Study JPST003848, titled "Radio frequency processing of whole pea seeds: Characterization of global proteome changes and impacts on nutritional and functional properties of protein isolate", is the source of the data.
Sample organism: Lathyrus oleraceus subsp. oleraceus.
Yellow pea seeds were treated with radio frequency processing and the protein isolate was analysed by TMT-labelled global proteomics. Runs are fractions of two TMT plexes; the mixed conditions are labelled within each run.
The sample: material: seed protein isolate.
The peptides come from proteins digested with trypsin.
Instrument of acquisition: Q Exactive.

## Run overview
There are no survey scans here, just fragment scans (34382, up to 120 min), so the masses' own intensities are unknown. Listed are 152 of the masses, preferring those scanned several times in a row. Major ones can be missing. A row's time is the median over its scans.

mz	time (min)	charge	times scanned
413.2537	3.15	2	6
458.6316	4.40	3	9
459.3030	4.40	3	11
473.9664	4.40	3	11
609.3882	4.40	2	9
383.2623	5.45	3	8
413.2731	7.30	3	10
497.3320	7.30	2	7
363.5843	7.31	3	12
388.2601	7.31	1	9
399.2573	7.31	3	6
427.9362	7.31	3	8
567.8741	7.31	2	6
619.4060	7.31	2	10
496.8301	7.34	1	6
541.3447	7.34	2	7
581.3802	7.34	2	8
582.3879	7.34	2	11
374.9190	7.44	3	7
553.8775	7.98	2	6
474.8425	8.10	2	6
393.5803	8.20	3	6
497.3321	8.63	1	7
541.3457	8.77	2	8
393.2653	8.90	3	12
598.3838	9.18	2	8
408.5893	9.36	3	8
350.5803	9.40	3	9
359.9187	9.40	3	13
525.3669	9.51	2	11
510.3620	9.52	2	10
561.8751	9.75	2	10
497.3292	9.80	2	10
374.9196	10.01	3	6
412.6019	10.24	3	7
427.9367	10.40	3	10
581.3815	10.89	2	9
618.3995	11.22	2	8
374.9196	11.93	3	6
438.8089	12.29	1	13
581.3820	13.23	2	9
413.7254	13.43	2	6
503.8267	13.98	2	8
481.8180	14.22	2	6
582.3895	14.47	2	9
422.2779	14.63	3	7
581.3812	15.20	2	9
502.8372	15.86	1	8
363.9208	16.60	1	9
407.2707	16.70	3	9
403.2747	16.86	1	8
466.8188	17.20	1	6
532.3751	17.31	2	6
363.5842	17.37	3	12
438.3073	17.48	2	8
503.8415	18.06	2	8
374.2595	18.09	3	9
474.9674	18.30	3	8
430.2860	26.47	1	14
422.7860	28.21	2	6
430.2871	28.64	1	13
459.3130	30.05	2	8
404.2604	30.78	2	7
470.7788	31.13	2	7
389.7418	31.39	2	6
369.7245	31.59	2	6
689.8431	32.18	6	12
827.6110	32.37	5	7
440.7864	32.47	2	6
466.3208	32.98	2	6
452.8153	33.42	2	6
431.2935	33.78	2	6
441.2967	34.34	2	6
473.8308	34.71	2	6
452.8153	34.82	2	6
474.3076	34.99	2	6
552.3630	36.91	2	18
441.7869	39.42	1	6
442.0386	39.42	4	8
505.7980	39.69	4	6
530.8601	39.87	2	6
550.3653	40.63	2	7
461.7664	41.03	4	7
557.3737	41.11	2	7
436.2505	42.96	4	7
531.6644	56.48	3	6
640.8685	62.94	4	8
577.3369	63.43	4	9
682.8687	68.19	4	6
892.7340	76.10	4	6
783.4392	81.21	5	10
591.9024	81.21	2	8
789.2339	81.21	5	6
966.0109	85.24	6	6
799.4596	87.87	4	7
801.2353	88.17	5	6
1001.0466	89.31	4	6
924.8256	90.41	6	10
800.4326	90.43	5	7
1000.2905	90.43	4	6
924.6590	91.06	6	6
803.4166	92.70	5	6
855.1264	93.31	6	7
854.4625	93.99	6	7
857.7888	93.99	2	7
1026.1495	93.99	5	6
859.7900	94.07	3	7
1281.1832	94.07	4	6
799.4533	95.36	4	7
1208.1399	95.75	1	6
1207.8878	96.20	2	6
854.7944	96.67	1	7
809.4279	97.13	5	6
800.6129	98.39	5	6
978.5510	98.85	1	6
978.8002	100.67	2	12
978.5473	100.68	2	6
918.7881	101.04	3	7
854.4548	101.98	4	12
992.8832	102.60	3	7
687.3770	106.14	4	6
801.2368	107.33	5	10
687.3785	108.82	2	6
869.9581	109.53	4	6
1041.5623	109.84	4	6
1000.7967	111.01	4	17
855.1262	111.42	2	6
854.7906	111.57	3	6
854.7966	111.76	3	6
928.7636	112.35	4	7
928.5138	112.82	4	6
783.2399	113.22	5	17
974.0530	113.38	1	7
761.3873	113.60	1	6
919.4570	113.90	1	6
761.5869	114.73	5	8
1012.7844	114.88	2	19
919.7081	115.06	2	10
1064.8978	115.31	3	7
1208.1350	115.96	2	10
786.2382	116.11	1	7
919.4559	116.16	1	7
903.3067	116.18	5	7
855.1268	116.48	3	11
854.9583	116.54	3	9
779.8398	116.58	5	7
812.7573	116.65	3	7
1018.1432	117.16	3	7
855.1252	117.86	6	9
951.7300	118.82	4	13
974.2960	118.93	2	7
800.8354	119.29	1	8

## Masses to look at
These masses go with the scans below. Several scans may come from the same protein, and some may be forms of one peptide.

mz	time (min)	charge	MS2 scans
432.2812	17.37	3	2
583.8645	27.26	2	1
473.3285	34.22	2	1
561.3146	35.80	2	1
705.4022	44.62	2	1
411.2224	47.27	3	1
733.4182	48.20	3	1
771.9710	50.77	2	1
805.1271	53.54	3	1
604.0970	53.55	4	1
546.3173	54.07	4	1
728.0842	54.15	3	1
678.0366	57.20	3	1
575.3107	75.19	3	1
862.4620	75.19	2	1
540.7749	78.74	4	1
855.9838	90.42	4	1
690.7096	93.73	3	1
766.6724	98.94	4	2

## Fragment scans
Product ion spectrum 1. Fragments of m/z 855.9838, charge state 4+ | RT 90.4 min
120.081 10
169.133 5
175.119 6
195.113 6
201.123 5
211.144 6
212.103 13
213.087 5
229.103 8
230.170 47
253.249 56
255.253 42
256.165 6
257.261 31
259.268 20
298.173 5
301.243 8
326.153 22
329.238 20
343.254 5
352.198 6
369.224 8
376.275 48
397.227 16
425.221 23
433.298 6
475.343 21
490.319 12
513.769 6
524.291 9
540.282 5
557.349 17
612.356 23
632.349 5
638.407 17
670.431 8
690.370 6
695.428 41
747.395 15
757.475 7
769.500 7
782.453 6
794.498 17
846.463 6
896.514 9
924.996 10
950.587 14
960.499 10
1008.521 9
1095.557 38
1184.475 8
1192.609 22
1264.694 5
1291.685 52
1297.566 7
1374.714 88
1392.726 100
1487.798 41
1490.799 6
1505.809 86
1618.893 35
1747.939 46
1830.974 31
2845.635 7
First choice: [+229.1629]-K[+229.1629]ETC[+45.9877]EPVTIIETPPMVVVGVVGYVK[+229.1629] (confidence 90%)
Protein: 60S ribosomal protein L3 (KIW84_065169, A0A9D4WFY5)
What each peak is: y1 +K[+229.1629] at 376.28, y2 +V at 475.34, y3 +Y at 638.41, y4 +G at 695.43, y5 +V at 794.50, y7 +GV at 950.59, b5 at 1095.56, b6 +P at 1192.61, b7 +V at 1291.69, b8 +T at 1392.73, b9 +I at 1505.81, b10 +I at 1618.89, b11 +E at 1747.94, b12^2 +T at 925.00, b8-H2O at 1374.71, b9-H2O at 1487.80, b12-H2O at 1830.97, internal PP at 195.11, internal VT at 201.12, internal VVG at 256.17, internal PPM at 326.15, internal PPMV at 425.22, internal PPMVV at 524.29, whole tag at 230.17

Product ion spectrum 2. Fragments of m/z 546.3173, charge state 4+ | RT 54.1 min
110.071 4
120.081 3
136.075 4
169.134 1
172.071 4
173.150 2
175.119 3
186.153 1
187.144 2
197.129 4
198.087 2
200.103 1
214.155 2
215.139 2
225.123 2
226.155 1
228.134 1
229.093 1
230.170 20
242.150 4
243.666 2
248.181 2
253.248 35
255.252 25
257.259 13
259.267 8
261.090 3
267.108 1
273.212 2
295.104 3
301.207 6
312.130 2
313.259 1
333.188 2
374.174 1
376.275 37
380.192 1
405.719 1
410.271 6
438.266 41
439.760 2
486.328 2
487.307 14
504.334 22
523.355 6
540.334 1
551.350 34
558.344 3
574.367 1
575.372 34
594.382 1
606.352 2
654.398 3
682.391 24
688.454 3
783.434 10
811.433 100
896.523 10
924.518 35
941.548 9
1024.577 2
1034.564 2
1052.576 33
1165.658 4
First choice: [TMT6plex]-AHIMEIQINGGTIAQK[TMT6plex] (confidence 99%)
Protein: 60S ribosomal protein L3 (KIW84_065169, A0A9D4WFY5)
What each peak is: y1 +K[TMT6plex] at 376.28, y2 +Q at 504.33, y3 +A at 575.37, y4 +I at 688.45, b1 +[TMT6plex]-A at 301.21, b2 +H at 438.27, b3 +I at 551.35, b4 +M at 682.39, b5 +E at 811.43, b6 +I at 924.52, b7 +Q at 1052.58, b8 +I at 1165.66, y2-NH3 at 487.31, y3-NH3 at 558.34, b7-H2O at 1034.56, a1 at 273.21, a2 at 410.27, a3 at 523.36, a4 at 654.40, a5 at 783.43, a6 at 896.52, a7 at 1024.58, internal NG at 172.07, internal TI-CO at 187.14, internal TI-H2O at 197.13, internal AQ at 200.10, internal IQ-CO at 214.16, internal TI at 215.14, internal IN at 228.13, internal NGG at 229.09, internal IQ at 242.15, internal ME at 261.09, internal IME at 374.17, imm. H at 110.07, whole tag at 230.17

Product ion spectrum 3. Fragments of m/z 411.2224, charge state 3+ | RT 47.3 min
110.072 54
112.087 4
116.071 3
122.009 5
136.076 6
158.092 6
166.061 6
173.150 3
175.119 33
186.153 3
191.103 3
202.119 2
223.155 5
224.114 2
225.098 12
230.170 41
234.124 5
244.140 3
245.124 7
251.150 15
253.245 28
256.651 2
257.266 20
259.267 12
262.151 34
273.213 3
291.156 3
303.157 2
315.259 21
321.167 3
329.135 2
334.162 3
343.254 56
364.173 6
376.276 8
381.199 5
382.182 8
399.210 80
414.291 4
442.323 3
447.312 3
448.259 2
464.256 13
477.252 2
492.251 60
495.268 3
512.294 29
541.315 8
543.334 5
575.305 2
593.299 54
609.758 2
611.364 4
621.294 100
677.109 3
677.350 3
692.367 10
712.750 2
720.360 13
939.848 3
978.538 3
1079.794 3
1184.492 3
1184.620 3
First choice: [+229.1629]-LC[+45.9877]EVLHSR (confidence 90%)
Protein: Formamidase (KIW84_042526, A0A9D4XB55)
What each peak is: y1 +R at 175.12, y2 +S at 262.15, y3 +H at 399.21, y4 +L at 512.29, y4^2 at 256.65, y5 +V at 611.36, b1 +[+229.1629]-L at 343.25, b2 +C[+45.9877] at 492.25, b3 +E at 621.29, b4 +V at 720.36, y1-NH3 at 158.09, y2-H2O at 244.14, y2-NH3 at 245.12, y3-H2O at 381.20, y3-NH3 at 382.18, y3-H2O^2 at 191.10, y4-NH3 at 495.27, a1 at 315.26, a2 at 464.26, a3 at 593.30, a4 at 692.37, internal LH-CO at 223.16, internal HS at 225.10, internal LH at 251.15, imm. H at 110.07, imm. R-NH3 at 112.09, whole tag at 230.17

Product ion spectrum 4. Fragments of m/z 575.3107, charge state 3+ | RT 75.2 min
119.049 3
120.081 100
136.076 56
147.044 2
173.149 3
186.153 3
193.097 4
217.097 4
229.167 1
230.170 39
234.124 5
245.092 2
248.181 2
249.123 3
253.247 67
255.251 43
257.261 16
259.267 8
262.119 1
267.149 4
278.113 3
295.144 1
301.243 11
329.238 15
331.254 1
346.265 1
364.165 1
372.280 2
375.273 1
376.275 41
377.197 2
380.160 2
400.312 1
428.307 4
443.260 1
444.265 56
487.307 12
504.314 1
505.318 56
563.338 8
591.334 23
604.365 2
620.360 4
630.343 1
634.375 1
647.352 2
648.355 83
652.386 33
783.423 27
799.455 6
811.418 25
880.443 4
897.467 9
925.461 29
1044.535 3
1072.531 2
First choice: [TMT6plex]-VDFGYNFFEK[TMT6plex] (confidence 99%)
Protein: 60S ribosomal protein L3 (KIW84_065169, A0A9D4WFY5)
What each peak is: y1 +K[TMT6plex] at 376.28, y2 +E at 505.32, y3 +F at 652.39, y4 +F at 799.46, b1 +[TMT6plex]-V at 329.24, b2 +D at 444.27, b3 +F at 591.33, b4 +G at 648.36, b5 +Y at 811.42, b6 +N at 925.46, b7 +F at 1072.53, y2-H2O at 487.31, y3-H2O at 634.38, b4-H2O at 630.34, a1 at 301.24, a3 at 563.34, a4 at 620.36, a5 at 783.42, a6 at 897.47, a7 at 1044.54, internal NF-CO at 234.12, internal NF at 262.12, internal FF-CO at 267.15, internal YN at 278.11, internal FF at 295.14, imm. F at 120.08, imm. Y at 136.08, whole tag at 230.17

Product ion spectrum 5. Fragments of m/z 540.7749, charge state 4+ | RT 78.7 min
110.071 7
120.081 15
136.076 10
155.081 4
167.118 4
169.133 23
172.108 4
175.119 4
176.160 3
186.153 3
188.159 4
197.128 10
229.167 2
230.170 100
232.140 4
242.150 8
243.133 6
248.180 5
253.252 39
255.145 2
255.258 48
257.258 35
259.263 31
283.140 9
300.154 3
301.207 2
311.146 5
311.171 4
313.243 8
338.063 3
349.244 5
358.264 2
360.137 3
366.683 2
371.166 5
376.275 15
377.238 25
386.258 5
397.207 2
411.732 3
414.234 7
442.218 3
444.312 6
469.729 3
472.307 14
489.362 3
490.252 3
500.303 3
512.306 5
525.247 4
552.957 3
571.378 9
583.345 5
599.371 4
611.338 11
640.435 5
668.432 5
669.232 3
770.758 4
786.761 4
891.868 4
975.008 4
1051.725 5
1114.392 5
First choice: no confident match

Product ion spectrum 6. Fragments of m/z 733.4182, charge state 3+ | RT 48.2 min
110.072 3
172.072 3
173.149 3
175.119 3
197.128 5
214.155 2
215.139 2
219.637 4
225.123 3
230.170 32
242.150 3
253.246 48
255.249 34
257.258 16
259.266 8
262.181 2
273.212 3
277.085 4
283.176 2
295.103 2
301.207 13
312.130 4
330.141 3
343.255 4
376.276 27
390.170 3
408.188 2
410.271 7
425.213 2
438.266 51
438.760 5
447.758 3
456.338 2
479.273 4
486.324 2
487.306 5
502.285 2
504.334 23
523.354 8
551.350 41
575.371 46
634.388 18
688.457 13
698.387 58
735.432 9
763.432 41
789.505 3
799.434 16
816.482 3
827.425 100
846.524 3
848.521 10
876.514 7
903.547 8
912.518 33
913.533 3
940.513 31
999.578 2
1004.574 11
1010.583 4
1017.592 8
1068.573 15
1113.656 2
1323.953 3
Relative to scan 2, this peptide measures about 15.99 Da heavier. Recurring here: that scan's b1, b2, b3, y1, y2, y3 and y4. Moved by the same mass: that scan's b4 to 698.39, b5 to 827.43, b6 to 940.51, b7 to 1068.57.
First choice: [TMT6plex]-AHIM[Oxidation]EIQINGGTIAQK[TMT6plex] (confidence 99%)
Protein: 60S ribosomal protein L3 (KIW84_065169, A0A9D4WFY5)
What each peak is: y1 +K[TMT6plex] at 376.28, y2 +Q at 504.33, y3 +A at 575.37, y4 +I at 688.46, y5 +T at 789.51, y6 +G at 846.52, y7 +G at 903.55, y8 +N at 1017.59, b1 +[TMT6plex]-A at 301.21, b2 +H at 438.27, b2^2 at 219.64, b3 +I at 551.35, b4 +M[Oxidation] at 698.39, b5 +E at 827.43, b6 +I at 940.51, b7 +Q at 1068.57, y2-H2O at 486.32, y2-NH3 at 487.31, y8-H2O at 999.58, y9-NH3 at 1113.66, b4-CH4SO at 634.39, b5-CH4SO at 763.43, b6-CH4SO at 876.51, b7-CH4SO at 1004.57, a1 at 273.21, a2 at 410.27, a3 at 523.35, a5 at 799.43, a6 at 912.52, internal NG at 172.07, internal TI-H2O at 197.13, internal IQ-CO at 214.16, internal TI at 215.14, internal IQ at 242.15, internal M[Oxidation]E at 277.09, internal NGGT at 330.14, internal IM[Oxidation]E at 390.17, imm. H at 110.07, whole tag at 230.17

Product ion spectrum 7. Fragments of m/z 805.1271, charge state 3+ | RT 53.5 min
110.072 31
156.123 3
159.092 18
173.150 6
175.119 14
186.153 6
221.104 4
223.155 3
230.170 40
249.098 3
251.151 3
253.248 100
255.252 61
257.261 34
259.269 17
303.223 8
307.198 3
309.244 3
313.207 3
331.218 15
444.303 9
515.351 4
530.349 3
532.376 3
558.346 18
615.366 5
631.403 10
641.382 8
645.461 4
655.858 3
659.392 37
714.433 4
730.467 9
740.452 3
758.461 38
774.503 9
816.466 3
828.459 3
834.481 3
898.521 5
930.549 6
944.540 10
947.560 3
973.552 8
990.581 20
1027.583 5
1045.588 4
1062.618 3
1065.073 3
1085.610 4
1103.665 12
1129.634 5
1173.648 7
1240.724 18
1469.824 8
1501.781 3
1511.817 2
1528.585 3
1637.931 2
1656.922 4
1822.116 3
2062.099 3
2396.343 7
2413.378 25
First choice: [TMT6plex]-TLNTVWTQHLSEEIK[TMT6plex]R (confidence 99%)
Protein: 60S ribosomal protein L3 (KIW84_065169, A0A9D4WFY5)
What each peak is: y1 +R at 175.12, y2 +K[TMT6plex] at 532.38, y3 +I at 645.46, y4 +E at 774.50, y6 +SE at 990.58, y7 +L at 1103.67, y8 +H at 1240.72, y10 +TQ at 1469.82, y11^2 +W at 828.46, b1 +[TMT6plex]-T at 331.22, b2 +L at 444.30, b3 +N at 558.35, b4 +T at 659.39, b5 +V at 758.46, b6 +W at 944.54, b7 +T at 1045.59, b8 +Q at 1173.65, b9^2 +H at 655.86, y2-NH3 at 515.35, y6-NH3 at 973.55, b4-H2O at 641.38, b5-H2O at 740.45, b7-H2O at 1027.58, a1 at 303.22, a3 at 530.35, a4 at 631.40, a5 at 730.47, p at 2413.38, internal HL-CO at 223.16, internal HL at 251.15, imm. H at 110.07, imm. W at 159.09, whole tag at 230.17

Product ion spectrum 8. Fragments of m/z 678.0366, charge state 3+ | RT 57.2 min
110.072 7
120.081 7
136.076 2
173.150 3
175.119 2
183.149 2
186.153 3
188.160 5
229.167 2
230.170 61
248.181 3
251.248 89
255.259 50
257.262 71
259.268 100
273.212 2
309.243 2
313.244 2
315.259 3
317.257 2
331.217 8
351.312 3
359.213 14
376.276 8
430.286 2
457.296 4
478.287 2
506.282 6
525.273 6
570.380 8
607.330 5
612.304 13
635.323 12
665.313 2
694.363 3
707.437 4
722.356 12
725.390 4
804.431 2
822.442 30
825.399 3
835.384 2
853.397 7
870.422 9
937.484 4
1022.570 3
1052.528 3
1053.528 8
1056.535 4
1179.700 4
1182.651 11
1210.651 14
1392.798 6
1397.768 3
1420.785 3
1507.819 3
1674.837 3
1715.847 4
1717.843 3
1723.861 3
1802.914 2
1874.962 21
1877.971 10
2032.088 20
First choice: [+229.1629]-EFESMK[+229.1629]PLSC[+45.9877]K[+229.1629] (confidence 90%)
Protein: Hyaluronan/mRNA-binding protein domain-containing protein (KIW84_046335, A0A9D5AT22)
What each peak is: y1 +K[+229.1629] at 376.28, y2 +C[+45.9877] at 525.27, y3 +S at 612.30, y4 +L at 725.39, y5 +P at 822.44, y6 +K[+229.1629] at 1179.70, y8 +SM at 1397.77, b1 +[+229.1629]-E at 359.21, b2 +F at 506.28, b3 +E at 635.32, b4 +S at 722.36, b5 +M at 853.40, b6 +K[+229.1629] at 1210.65, b8 +PL at 1420.79, b9 +S at 1507.82, y5-H2O at 804.43, b5-H2O at 835.38, a1 at 331.22, a2 at 478.29, a3 at 607.33, a4 at 694.36, a5 at 825.40, a8 at 1392.80, p at 2032.09, imm. F at 120.08, whole tag at 230.17

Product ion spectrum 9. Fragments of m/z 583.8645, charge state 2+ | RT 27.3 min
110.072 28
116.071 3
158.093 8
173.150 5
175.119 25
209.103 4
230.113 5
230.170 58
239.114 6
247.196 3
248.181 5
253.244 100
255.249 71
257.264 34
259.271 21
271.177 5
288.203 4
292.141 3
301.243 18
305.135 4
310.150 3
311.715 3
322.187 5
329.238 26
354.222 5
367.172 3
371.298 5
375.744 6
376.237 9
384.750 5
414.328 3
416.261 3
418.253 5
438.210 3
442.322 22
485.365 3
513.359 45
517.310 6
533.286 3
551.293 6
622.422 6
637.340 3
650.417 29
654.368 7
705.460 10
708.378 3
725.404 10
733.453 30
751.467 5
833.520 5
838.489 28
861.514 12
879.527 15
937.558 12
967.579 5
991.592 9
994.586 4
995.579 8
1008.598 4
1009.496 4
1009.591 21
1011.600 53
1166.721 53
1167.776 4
First choice: [TMT6plex]-VLAHTQIR (confidence 99%)
Protein: 60S ribosomal protein L3 (KIW84_065169, A0A9D4WFY5)
What each peak is: y1 +R at 175.12, y2 +I at 288.20, y3 +Q at 416.26, y4 +T at 517.31, y5 +H at 654.37, y6 +A at 725.40, y7 +L at 838.49, b1 +[TMT6plex]-V at 329.24, b2 +L at 442.32, b3 +A at 513.36, b4 +H at 650.42, b5 +T at 751.47, b5^2 at 376.24, b6 +Q at 879.53, y1-NH3 at 158.09, y2-NH3 at 271.18, y5-NH3 at 637.34, y6-NH3 at 708.38, b5-H2O at 733.45, b6-H2O at 861.51, a1 at 301.24, a2 at 414.33, a3 at 485.37, a4 at 622.42, p at 1166.72, internal AHT-H2O at 292.14, internal AHT at 310.15, internal LAH at 322.19, internal HTQ at 367.17, internal AHTQ at 438.21, imm. H at 110.07, whole tag at 230.17

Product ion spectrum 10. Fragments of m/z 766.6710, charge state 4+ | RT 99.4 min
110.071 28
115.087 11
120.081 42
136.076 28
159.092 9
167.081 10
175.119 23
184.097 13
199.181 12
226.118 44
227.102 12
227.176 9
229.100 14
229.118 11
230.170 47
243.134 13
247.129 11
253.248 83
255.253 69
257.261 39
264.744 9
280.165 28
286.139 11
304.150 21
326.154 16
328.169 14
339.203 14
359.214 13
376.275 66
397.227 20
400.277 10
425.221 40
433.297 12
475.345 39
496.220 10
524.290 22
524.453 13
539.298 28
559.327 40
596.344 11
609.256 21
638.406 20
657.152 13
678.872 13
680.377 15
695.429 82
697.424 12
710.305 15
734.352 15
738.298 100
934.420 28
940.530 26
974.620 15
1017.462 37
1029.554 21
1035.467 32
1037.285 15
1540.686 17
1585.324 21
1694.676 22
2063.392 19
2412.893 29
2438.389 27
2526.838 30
Compared with scan 1, this peptide measures about 357.25 Da lighter. The peaks in common include that scan's y1, y2, y3 and y4. Shifted by that mass: that scan's b5 to 738.30 (b4 here), b7 to 934.42 (b6 here), b8 to 1035.47 (b7 here).
First choice: [+229.1629]-ETC[+45.9877]EPVTIIETPPMVVVGVVGYVK[+229.1629] (confidence 90%)
Protein: 60S ribosomal protein L3 (KIW84_065169, A0A9D4WFY5)
What each peak is: y1 +K[+229.1629] at 376.28, y2 +V at 475.35, y3 +Y at 638.41, y4 +G at 695.43, b1 +[+229.1629]-E at 359.21, b3 +TC[+45.9877] at 609.26, b4 +E at 738.30, b6 +PV at 934.42, b7 +T at 1035.47, y21-NH3 at 2438.39, b7-H2O at 1017.46, a4 at 710.31, internal PPM at 326.15, internal PMV at 328.17, internal PPMV at 425.22, internal PPMVV at 524.29, imm. Y at 136.08, whole tag at 230.17

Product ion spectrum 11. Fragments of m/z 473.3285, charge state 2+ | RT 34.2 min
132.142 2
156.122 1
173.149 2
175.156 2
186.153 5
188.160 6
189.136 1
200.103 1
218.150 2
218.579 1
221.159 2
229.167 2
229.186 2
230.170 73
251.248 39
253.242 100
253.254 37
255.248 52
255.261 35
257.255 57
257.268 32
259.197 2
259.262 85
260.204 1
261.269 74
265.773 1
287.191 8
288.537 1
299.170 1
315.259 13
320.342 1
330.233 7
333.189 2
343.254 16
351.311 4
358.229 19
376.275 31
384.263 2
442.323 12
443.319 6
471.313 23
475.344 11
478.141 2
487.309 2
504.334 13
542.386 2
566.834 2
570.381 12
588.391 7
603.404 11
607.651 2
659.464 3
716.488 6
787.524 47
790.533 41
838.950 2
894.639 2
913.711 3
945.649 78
First choice: no peptide assigned

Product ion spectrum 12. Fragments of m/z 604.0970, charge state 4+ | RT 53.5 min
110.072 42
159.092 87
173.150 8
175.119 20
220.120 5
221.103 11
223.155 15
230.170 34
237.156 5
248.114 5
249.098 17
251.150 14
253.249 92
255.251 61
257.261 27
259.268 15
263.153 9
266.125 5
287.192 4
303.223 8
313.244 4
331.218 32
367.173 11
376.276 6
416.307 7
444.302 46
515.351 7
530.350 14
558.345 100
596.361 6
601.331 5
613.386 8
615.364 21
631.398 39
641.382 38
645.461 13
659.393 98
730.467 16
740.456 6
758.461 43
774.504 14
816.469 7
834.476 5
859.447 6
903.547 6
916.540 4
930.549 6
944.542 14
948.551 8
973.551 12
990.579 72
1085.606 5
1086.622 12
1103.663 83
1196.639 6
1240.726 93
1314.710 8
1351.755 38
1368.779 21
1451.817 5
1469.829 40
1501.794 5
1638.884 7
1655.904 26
Same neutral mass as scan 7, at another charge and at about the same time. Shared peaks include that scan's b6, y1, y3, y4, y6, y7, y8 and y10.
First choice: [TMT6plex]-TLNTVWTQHLSEEIK[TMT6plex]R (confidence 99%)
Protein: 60S ribosomal protein L3 (KIW84_065169, A0A9D4WFY5)
What each peak is: y1 +R at 175.12, y3 +IK[TMT6plex] at 645.46, y4 +E at 774.50, y5 +E at 903.55, y6 +S at 990.58, y7 +L at 1103.66, y8 +H at 1240.73, y9 +Q at 1368.78, y10 +T at 1469.83, y11 +W at 1655.90, b1 +[TMT6plex]-T at 331.22, b2 +L at 444.30, b3 +N at 558.35, b4 +T at 659.39, b5 +V at 758.46, b6 +W at 944.54, y2-NH3 at 515.35, y6-NH3 at 973.55, y9-NH3 at 1351.76, y10-H2O at 1451.82, y11-NH3 at 1638.88, b4-H2O at 641.38, b5-H2O at 740.46, a1 at 303.22, a2 at 416.31, a3 at 530.35, a4 at 631.40, a5 at 730.47, a6 at 916.54, internal HL-CO at 223.16, internal HL at 251.15, internal QH at 266.13, internal TQH at 367.17, imm. H at 110.07, imm. W at 159.09, whole tag at 230.17

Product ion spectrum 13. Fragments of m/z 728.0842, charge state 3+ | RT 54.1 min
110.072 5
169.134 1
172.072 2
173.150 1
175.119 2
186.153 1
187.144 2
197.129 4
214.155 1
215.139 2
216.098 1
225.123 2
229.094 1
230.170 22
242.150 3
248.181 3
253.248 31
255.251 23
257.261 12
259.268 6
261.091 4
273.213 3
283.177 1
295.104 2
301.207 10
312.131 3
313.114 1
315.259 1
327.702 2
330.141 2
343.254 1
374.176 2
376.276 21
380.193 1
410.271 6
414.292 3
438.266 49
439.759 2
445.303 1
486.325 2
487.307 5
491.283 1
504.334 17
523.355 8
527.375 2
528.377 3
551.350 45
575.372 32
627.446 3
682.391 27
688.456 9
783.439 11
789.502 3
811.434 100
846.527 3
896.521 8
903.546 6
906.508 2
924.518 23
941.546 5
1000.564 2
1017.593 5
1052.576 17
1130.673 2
The same neutral mass as scan 2, in a different charge state and at about the same time. The peaks in common include scan 2's b4, b5, b6, b7, y1, y2, y3 and y4.
First choice: [TMT6plex]-AHIMEIQINGGTIAQK[TMT6plex] (confidence 99%)
Protein: 60S ribosomal protein L3 (KIW84_065169, A0A9D4WFY5)
What each peak is: y1 +K[TMT6plex] at 376.28, y2 +Q at 504.33, y3 +A at 575.37, y4 +I at 688.46, y5 +T at 789.50, y6 +G at 846.53, y7 +G at 903.55, y8 +N at 1017.59, y9 +I at 1130.67, b1 +[TMT6plex]-A at 301.21, b2 +H at 438.27, b3 +I at 551.35, b4 +M at 682.39, b5 +E at 811.43, b6 +I at 924.52, b7 +Q at 1052.58, y2-H2O at 486.33, y2-NH3 at 487.31, y8-NH3 at 1000.56, b6-H2O at 906.51, a1 at 273.21, a2 at 410.27, a3 at 523.36, a5 at 783.44, a6 at 896.52, internal NG at 172.07, internal TI-CO at 187.14, internal TI-H2O at 197.13, internal IQ-CO at 214.16, internal TI at 215.14, internal GGT at 216.10, internal NGG at 229.09, internal IQ at 242.15, internal ME at 261.09, internal NGGT at 330.14, internal IME at 374.18, imm. H at 110.07, whole tag at 230.17

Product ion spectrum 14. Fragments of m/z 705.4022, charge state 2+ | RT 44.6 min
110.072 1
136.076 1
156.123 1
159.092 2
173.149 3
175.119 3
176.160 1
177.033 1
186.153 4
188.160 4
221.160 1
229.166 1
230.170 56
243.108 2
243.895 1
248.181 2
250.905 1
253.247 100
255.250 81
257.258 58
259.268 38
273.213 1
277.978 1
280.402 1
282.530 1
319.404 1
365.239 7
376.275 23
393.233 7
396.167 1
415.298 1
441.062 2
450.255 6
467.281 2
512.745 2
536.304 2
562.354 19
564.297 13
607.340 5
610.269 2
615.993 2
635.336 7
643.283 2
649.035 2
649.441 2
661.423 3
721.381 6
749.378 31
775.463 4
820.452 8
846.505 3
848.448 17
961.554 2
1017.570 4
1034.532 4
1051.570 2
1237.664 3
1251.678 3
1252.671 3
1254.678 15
First choice: [TMT6plex]-YGNANVWK[TMT6plex] (confidence 99%)
Protein: Serine/threonine-protein phosphatase (KIW84_043814, A0A9D4XII8)
What each peak is: y1 +K[TMT6plex] at 376.28, y2 +W at 562.35, y3 +V at 661.42, y4 +N at 775.46, y5 +A at 846.51, y7 +GN at 1017.57, b1 +[TMT6plex]-Y at 393.23, b2 +G at 450.26, b3 +N at 564.30, b4 +A at 635.34, b5 +N at 749.38, b6 +V at 848.45, b7 +W at 1034.53, a1 at 365.24, a3 at 536.30, a4 at 607.34, a5 at 721.38, a6 at 820.45, internal GNA at 243.11, imm. Y at 136.08, imm. W at 159.09, whole tag at 230.17

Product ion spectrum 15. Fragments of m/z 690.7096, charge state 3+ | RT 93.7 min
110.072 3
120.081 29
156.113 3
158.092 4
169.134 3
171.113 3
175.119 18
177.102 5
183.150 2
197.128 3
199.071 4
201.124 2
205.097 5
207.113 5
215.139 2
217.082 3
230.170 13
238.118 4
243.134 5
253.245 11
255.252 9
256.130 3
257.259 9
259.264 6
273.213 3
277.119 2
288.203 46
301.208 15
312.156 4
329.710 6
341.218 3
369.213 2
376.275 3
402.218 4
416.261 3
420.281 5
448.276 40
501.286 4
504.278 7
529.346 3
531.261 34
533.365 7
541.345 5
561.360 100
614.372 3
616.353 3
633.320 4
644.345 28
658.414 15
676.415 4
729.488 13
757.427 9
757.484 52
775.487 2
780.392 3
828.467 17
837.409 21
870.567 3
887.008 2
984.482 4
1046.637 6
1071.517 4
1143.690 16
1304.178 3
First choice: [TMT6plex]-AFLPVIESFGFETDLR (confidence 99%)
Protein: Elongation factor EFG domain-containing protein (KIW84_075127, A0A9D4VVV5)
What each peak is: y1 +R at 175.12, y2 +L at 288.20, y4 +TD at 504.28, y5 +E at 633.32, y6 +F at 780.39, y7 +G at 837.41, y8 +F at 984.48, y9 +S at 1071.52, b1 +[TMT6plex]-A at 301.21, b2 +F at 448.28, b3 +L at 561.36, b4 +P at 658.41, b5 +V at 757.48, b6 +I at 870.57, y1-NH3 at 158.09, a1 at 273.21, a2 at 420.28, a3 at 533.37, a5 at 729.49, internal PV-CO at 169.13, internal FG-CO at 177.10, internal PV at 197.13, internal ES-H2O at 199.07, internal FG at 205.10, internal IE-CO at 215.14, internal ES at 217.08, internal IE at 243.13, internal FE at 277.12, imm. F at 120.08, whole tag at 230.17

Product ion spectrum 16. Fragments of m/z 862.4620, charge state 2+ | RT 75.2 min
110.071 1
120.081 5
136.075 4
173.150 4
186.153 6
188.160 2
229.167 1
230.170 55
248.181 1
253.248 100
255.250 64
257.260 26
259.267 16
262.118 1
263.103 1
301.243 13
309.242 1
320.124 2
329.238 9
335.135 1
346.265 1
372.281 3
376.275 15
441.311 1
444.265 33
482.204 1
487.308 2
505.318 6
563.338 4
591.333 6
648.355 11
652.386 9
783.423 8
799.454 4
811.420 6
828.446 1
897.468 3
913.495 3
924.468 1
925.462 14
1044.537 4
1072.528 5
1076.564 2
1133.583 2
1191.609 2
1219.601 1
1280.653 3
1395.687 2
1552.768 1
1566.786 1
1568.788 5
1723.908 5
The same neutral mass as scan 4, at another charge and at about the same time. Shared peaks include that scan's b4, b5, b6, b7, y1, y2, y3 and y4.
First choice: [TMT6plex]-VDFGYNFFEK[TMT6plex] (confidence 99%)
Protein: 60S ribosomal protein L3 (KIW84_065169, A0A9D4WFY5)
What each peak is: y1 +K[TMT6plex] at 376.28, y2 +E at 505.32, y3 +F at 652.39, y4 +F at 799.45, y5 +N at 913.50, y6 +Y at 1076.56, y7 +G at 1133.58, y8 +F at 1280.65, y9 +D at 1395.69, b1 +[TMT6plex]-V at 329.24, b2 +D at 444.27, b3 +F at 591.33, b4 +G at 648.36, b5 +Y at 811.42, b6 +N at 925.46, b7 +F at 1072.53, b8 +F at 1219.60, y2-H2O at 487.31, a1 at 301.24, a3 at 563.34, a5 at 783.42, a6 at 897.47, a7 at 1044.54, a8 at 1191.61, p at 1723.91, internal DFG at 320.12, internal GYN at 335.14, internal FGYN at 482.20, imm. F at 120.08, imm. Y at 136.08, whole tag at 230.17

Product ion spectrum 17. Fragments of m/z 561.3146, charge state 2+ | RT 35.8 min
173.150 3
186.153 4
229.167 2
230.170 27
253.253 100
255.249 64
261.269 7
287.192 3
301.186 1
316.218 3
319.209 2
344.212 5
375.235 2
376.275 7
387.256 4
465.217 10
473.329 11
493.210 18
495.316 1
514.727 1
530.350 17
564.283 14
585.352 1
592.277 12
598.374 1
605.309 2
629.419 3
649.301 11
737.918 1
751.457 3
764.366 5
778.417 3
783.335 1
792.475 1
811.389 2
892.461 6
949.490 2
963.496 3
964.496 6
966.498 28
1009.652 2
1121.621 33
First choice: [+229.1629]-GGC[+45.9877]VGPK[+229.1629] (confidence 90%)
Protein: 60S ribosomal protein L3 (KIW84_065169, A0A9D4WFY5)
What each peak is: y1 +K[+229.1629] at 376.28, y2 +P at 473.33, y3 +G at 530.35, y4 +V at 629.42, y5 +C[+45.9877] at 778.42, b1 +[+229.1629]-G at 287.19, b2 +G at 344.21, b3 +C[+45.9877] at 493.21, b4 +V at 592.28, b5 +G at 649.30, a2 at 316.22, a3 at 465.22, a4 at 564.28, p at 1121.62, whole tag at 230.17

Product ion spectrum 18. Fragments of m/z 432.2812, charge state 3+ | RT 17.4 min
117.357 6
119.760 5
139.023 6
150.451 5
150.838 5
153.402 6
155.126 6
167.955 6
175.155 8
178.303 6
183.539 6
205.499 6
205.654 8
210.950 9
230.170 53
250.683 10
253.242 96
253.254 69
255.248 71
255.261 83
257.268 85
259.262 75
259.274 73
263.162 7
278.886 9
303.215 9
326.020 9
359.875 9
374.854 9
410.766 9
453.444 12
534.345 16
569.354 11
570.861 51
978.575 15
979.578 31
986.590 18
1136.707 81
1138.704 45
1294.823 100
First choice: no peptide assigned

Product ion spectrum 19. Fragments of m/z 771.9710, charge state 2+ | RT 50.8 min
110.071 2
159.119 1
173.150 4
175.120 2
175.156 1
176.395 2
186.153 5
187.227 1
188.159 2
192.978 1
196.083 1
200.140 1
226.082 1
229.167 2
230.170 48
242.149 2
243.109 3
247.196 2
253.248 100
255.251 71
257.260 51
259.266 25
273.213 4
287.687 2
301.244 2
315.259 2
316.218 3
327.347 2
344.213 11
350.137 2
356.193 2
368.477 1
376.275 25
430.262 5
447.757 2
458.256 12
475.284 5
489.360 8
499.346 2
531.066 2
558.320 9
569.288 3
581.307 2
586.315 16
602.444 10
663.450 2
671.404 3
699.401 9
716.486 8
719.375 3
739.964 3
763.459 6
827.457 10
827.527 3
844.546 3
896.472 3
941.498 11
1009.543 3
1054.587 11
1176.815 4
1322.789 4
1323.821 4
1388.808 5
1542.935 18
First choice: [TMT6plex]-NNQLQNLIK[TMT6plex] (confidence 99%)
Protein: Strictosidine synthase conserved region domain-containing protein (KIW84_013723, A0A9D5GY75)
What each peak is: y1 +K[TMT6plex] at 376.28, y2 +I at 489.36, y3 +L at 602.44, y4 +N at 716.49, y5 +Q at 844.55, b1 +[TMT6plex]-N at 344.21, b2 +N at 458.26, b3 +Q at 586.32, b4 +L at 699.40, b5 +Q at 827.46, b6 +N at 941.50, b7 +L at 1054.59, b3-NH3 at 569.29, a1 at 316.22, a2 at 430.26, a3 at 558.32, a4 at 671.40, p-NH3^2 at 763.46, p at 1542.94, internal NQL at 356.19, whole tag at 230.17

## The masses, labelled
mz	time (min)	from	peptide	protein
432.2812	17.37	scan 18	unassigned	-
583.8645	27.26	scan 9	[TMT6plex]-VLAHTQIR	60S ribosomal protein L3 (A0A9D4WFY5)
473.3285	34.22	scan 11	unassigned	-
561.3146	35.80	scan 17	[+229.1629]-GGC[+45.9877]VGPK[+229.1629]	60S ribosomal protein L3 (A0A9D4WFY5)
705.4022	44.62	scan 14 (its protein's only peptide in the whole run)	[TMT6plex]-YGNANVWK[TMT6plex]	Serine/threonine-protein phosphatase (A0A9D4XII8) (rests on one peptide)
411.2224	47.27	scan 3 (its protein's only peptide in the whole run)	[+229.1629]-LC[+45.9877]EVLHSR	Formamidase (A0A9D4XB55) (rests on one peptide)
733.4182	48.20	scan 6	[TMT6plex]-AHIM[Oxidation]EIQINGGTIAQK[TMT6plex]	60S ribosomal protein L3 (A0A9D4WFY5)
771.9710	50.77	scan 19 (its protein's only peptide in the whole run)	[TMT6plex]-NNQLQNLIK[TMT6plex]	Strictosidine synthase conserved region domain-containing protein (A0A9D5GY75) (rests on one peptide)
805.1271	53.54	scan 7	[TMT6plex]-TLNTVWTQHLSEEIK[TMT6plex]R	60S ribosomal protein L3 (A0A9D4WFY5)
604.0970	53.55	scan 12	[TMT6plex]-TLNTVWTQHLSEEIK[TMT6plex]R	60S ribosomal protein L3 (A0A9D4WFY5)
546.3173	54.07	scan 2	[TMT6plex]-AHIMEIQINGGTIAQK[TMT6plex]	60S ribosomal protein L3 (A0A9D4WFY5)
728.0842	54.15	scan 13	[TMT6plex]-AHIMEIQINGGTIAQK[TMT6plex]	60S ribosomal protein L3 (A0A9D4WFY5)
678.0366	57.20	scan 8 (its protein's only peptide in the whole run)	[+229.1629]-EFESMK[+229.1629]PLSC[+45.9877]K[+229.1629]	Hyaluronan/mRNA-binding protein domain-containing protein (A0A9D5AT22) (rests on one peptide)
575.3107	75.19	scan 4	[TMT6plex]-VDFGYNFFEK[TMT6plex]	60S ribosomal protein L3 (A0A9D4WFY5)
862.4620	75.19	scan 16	[TMT6plex]-VDFGYNFFEK[TMT6plex]	60S ribosomal protein L3 (A0A9D4WFY5)
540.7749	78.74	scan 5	unassigned	-
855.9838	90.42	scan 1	[+229.1629]-K[+229.1629]ETC[+45.9877]EPVTIIETPPMVVVGVVGYVK[+229.1629]	60S ribosomal protein L3 (A0A9D4WFY5)
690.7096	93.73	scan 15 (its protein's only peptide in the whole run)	[TMT6plex]-AFLPVIESFGFETDLR	Elongation factor EFG domain-containing protein (A0A9D4VVV5) (rests on one peptide)
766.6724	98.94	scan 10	[+229.1629]-ETC[+45.9877]EPVTIIETPPMVVVGVVGYVK[+229.1629]	60S ribosomal protein L3 (A0A9D4WFY5)

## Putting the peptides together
- Scans 1, 2, 4, 6, 7, 9, 10, 12, 13, 16 and 17: 7 peptides of 60S ribosomal protein L3 (KIW84_065169, A0A9D4WFY5). These scans cover residues 70-94, 101-116, 162-169, 179-204 and 330-336 of its 389 residues.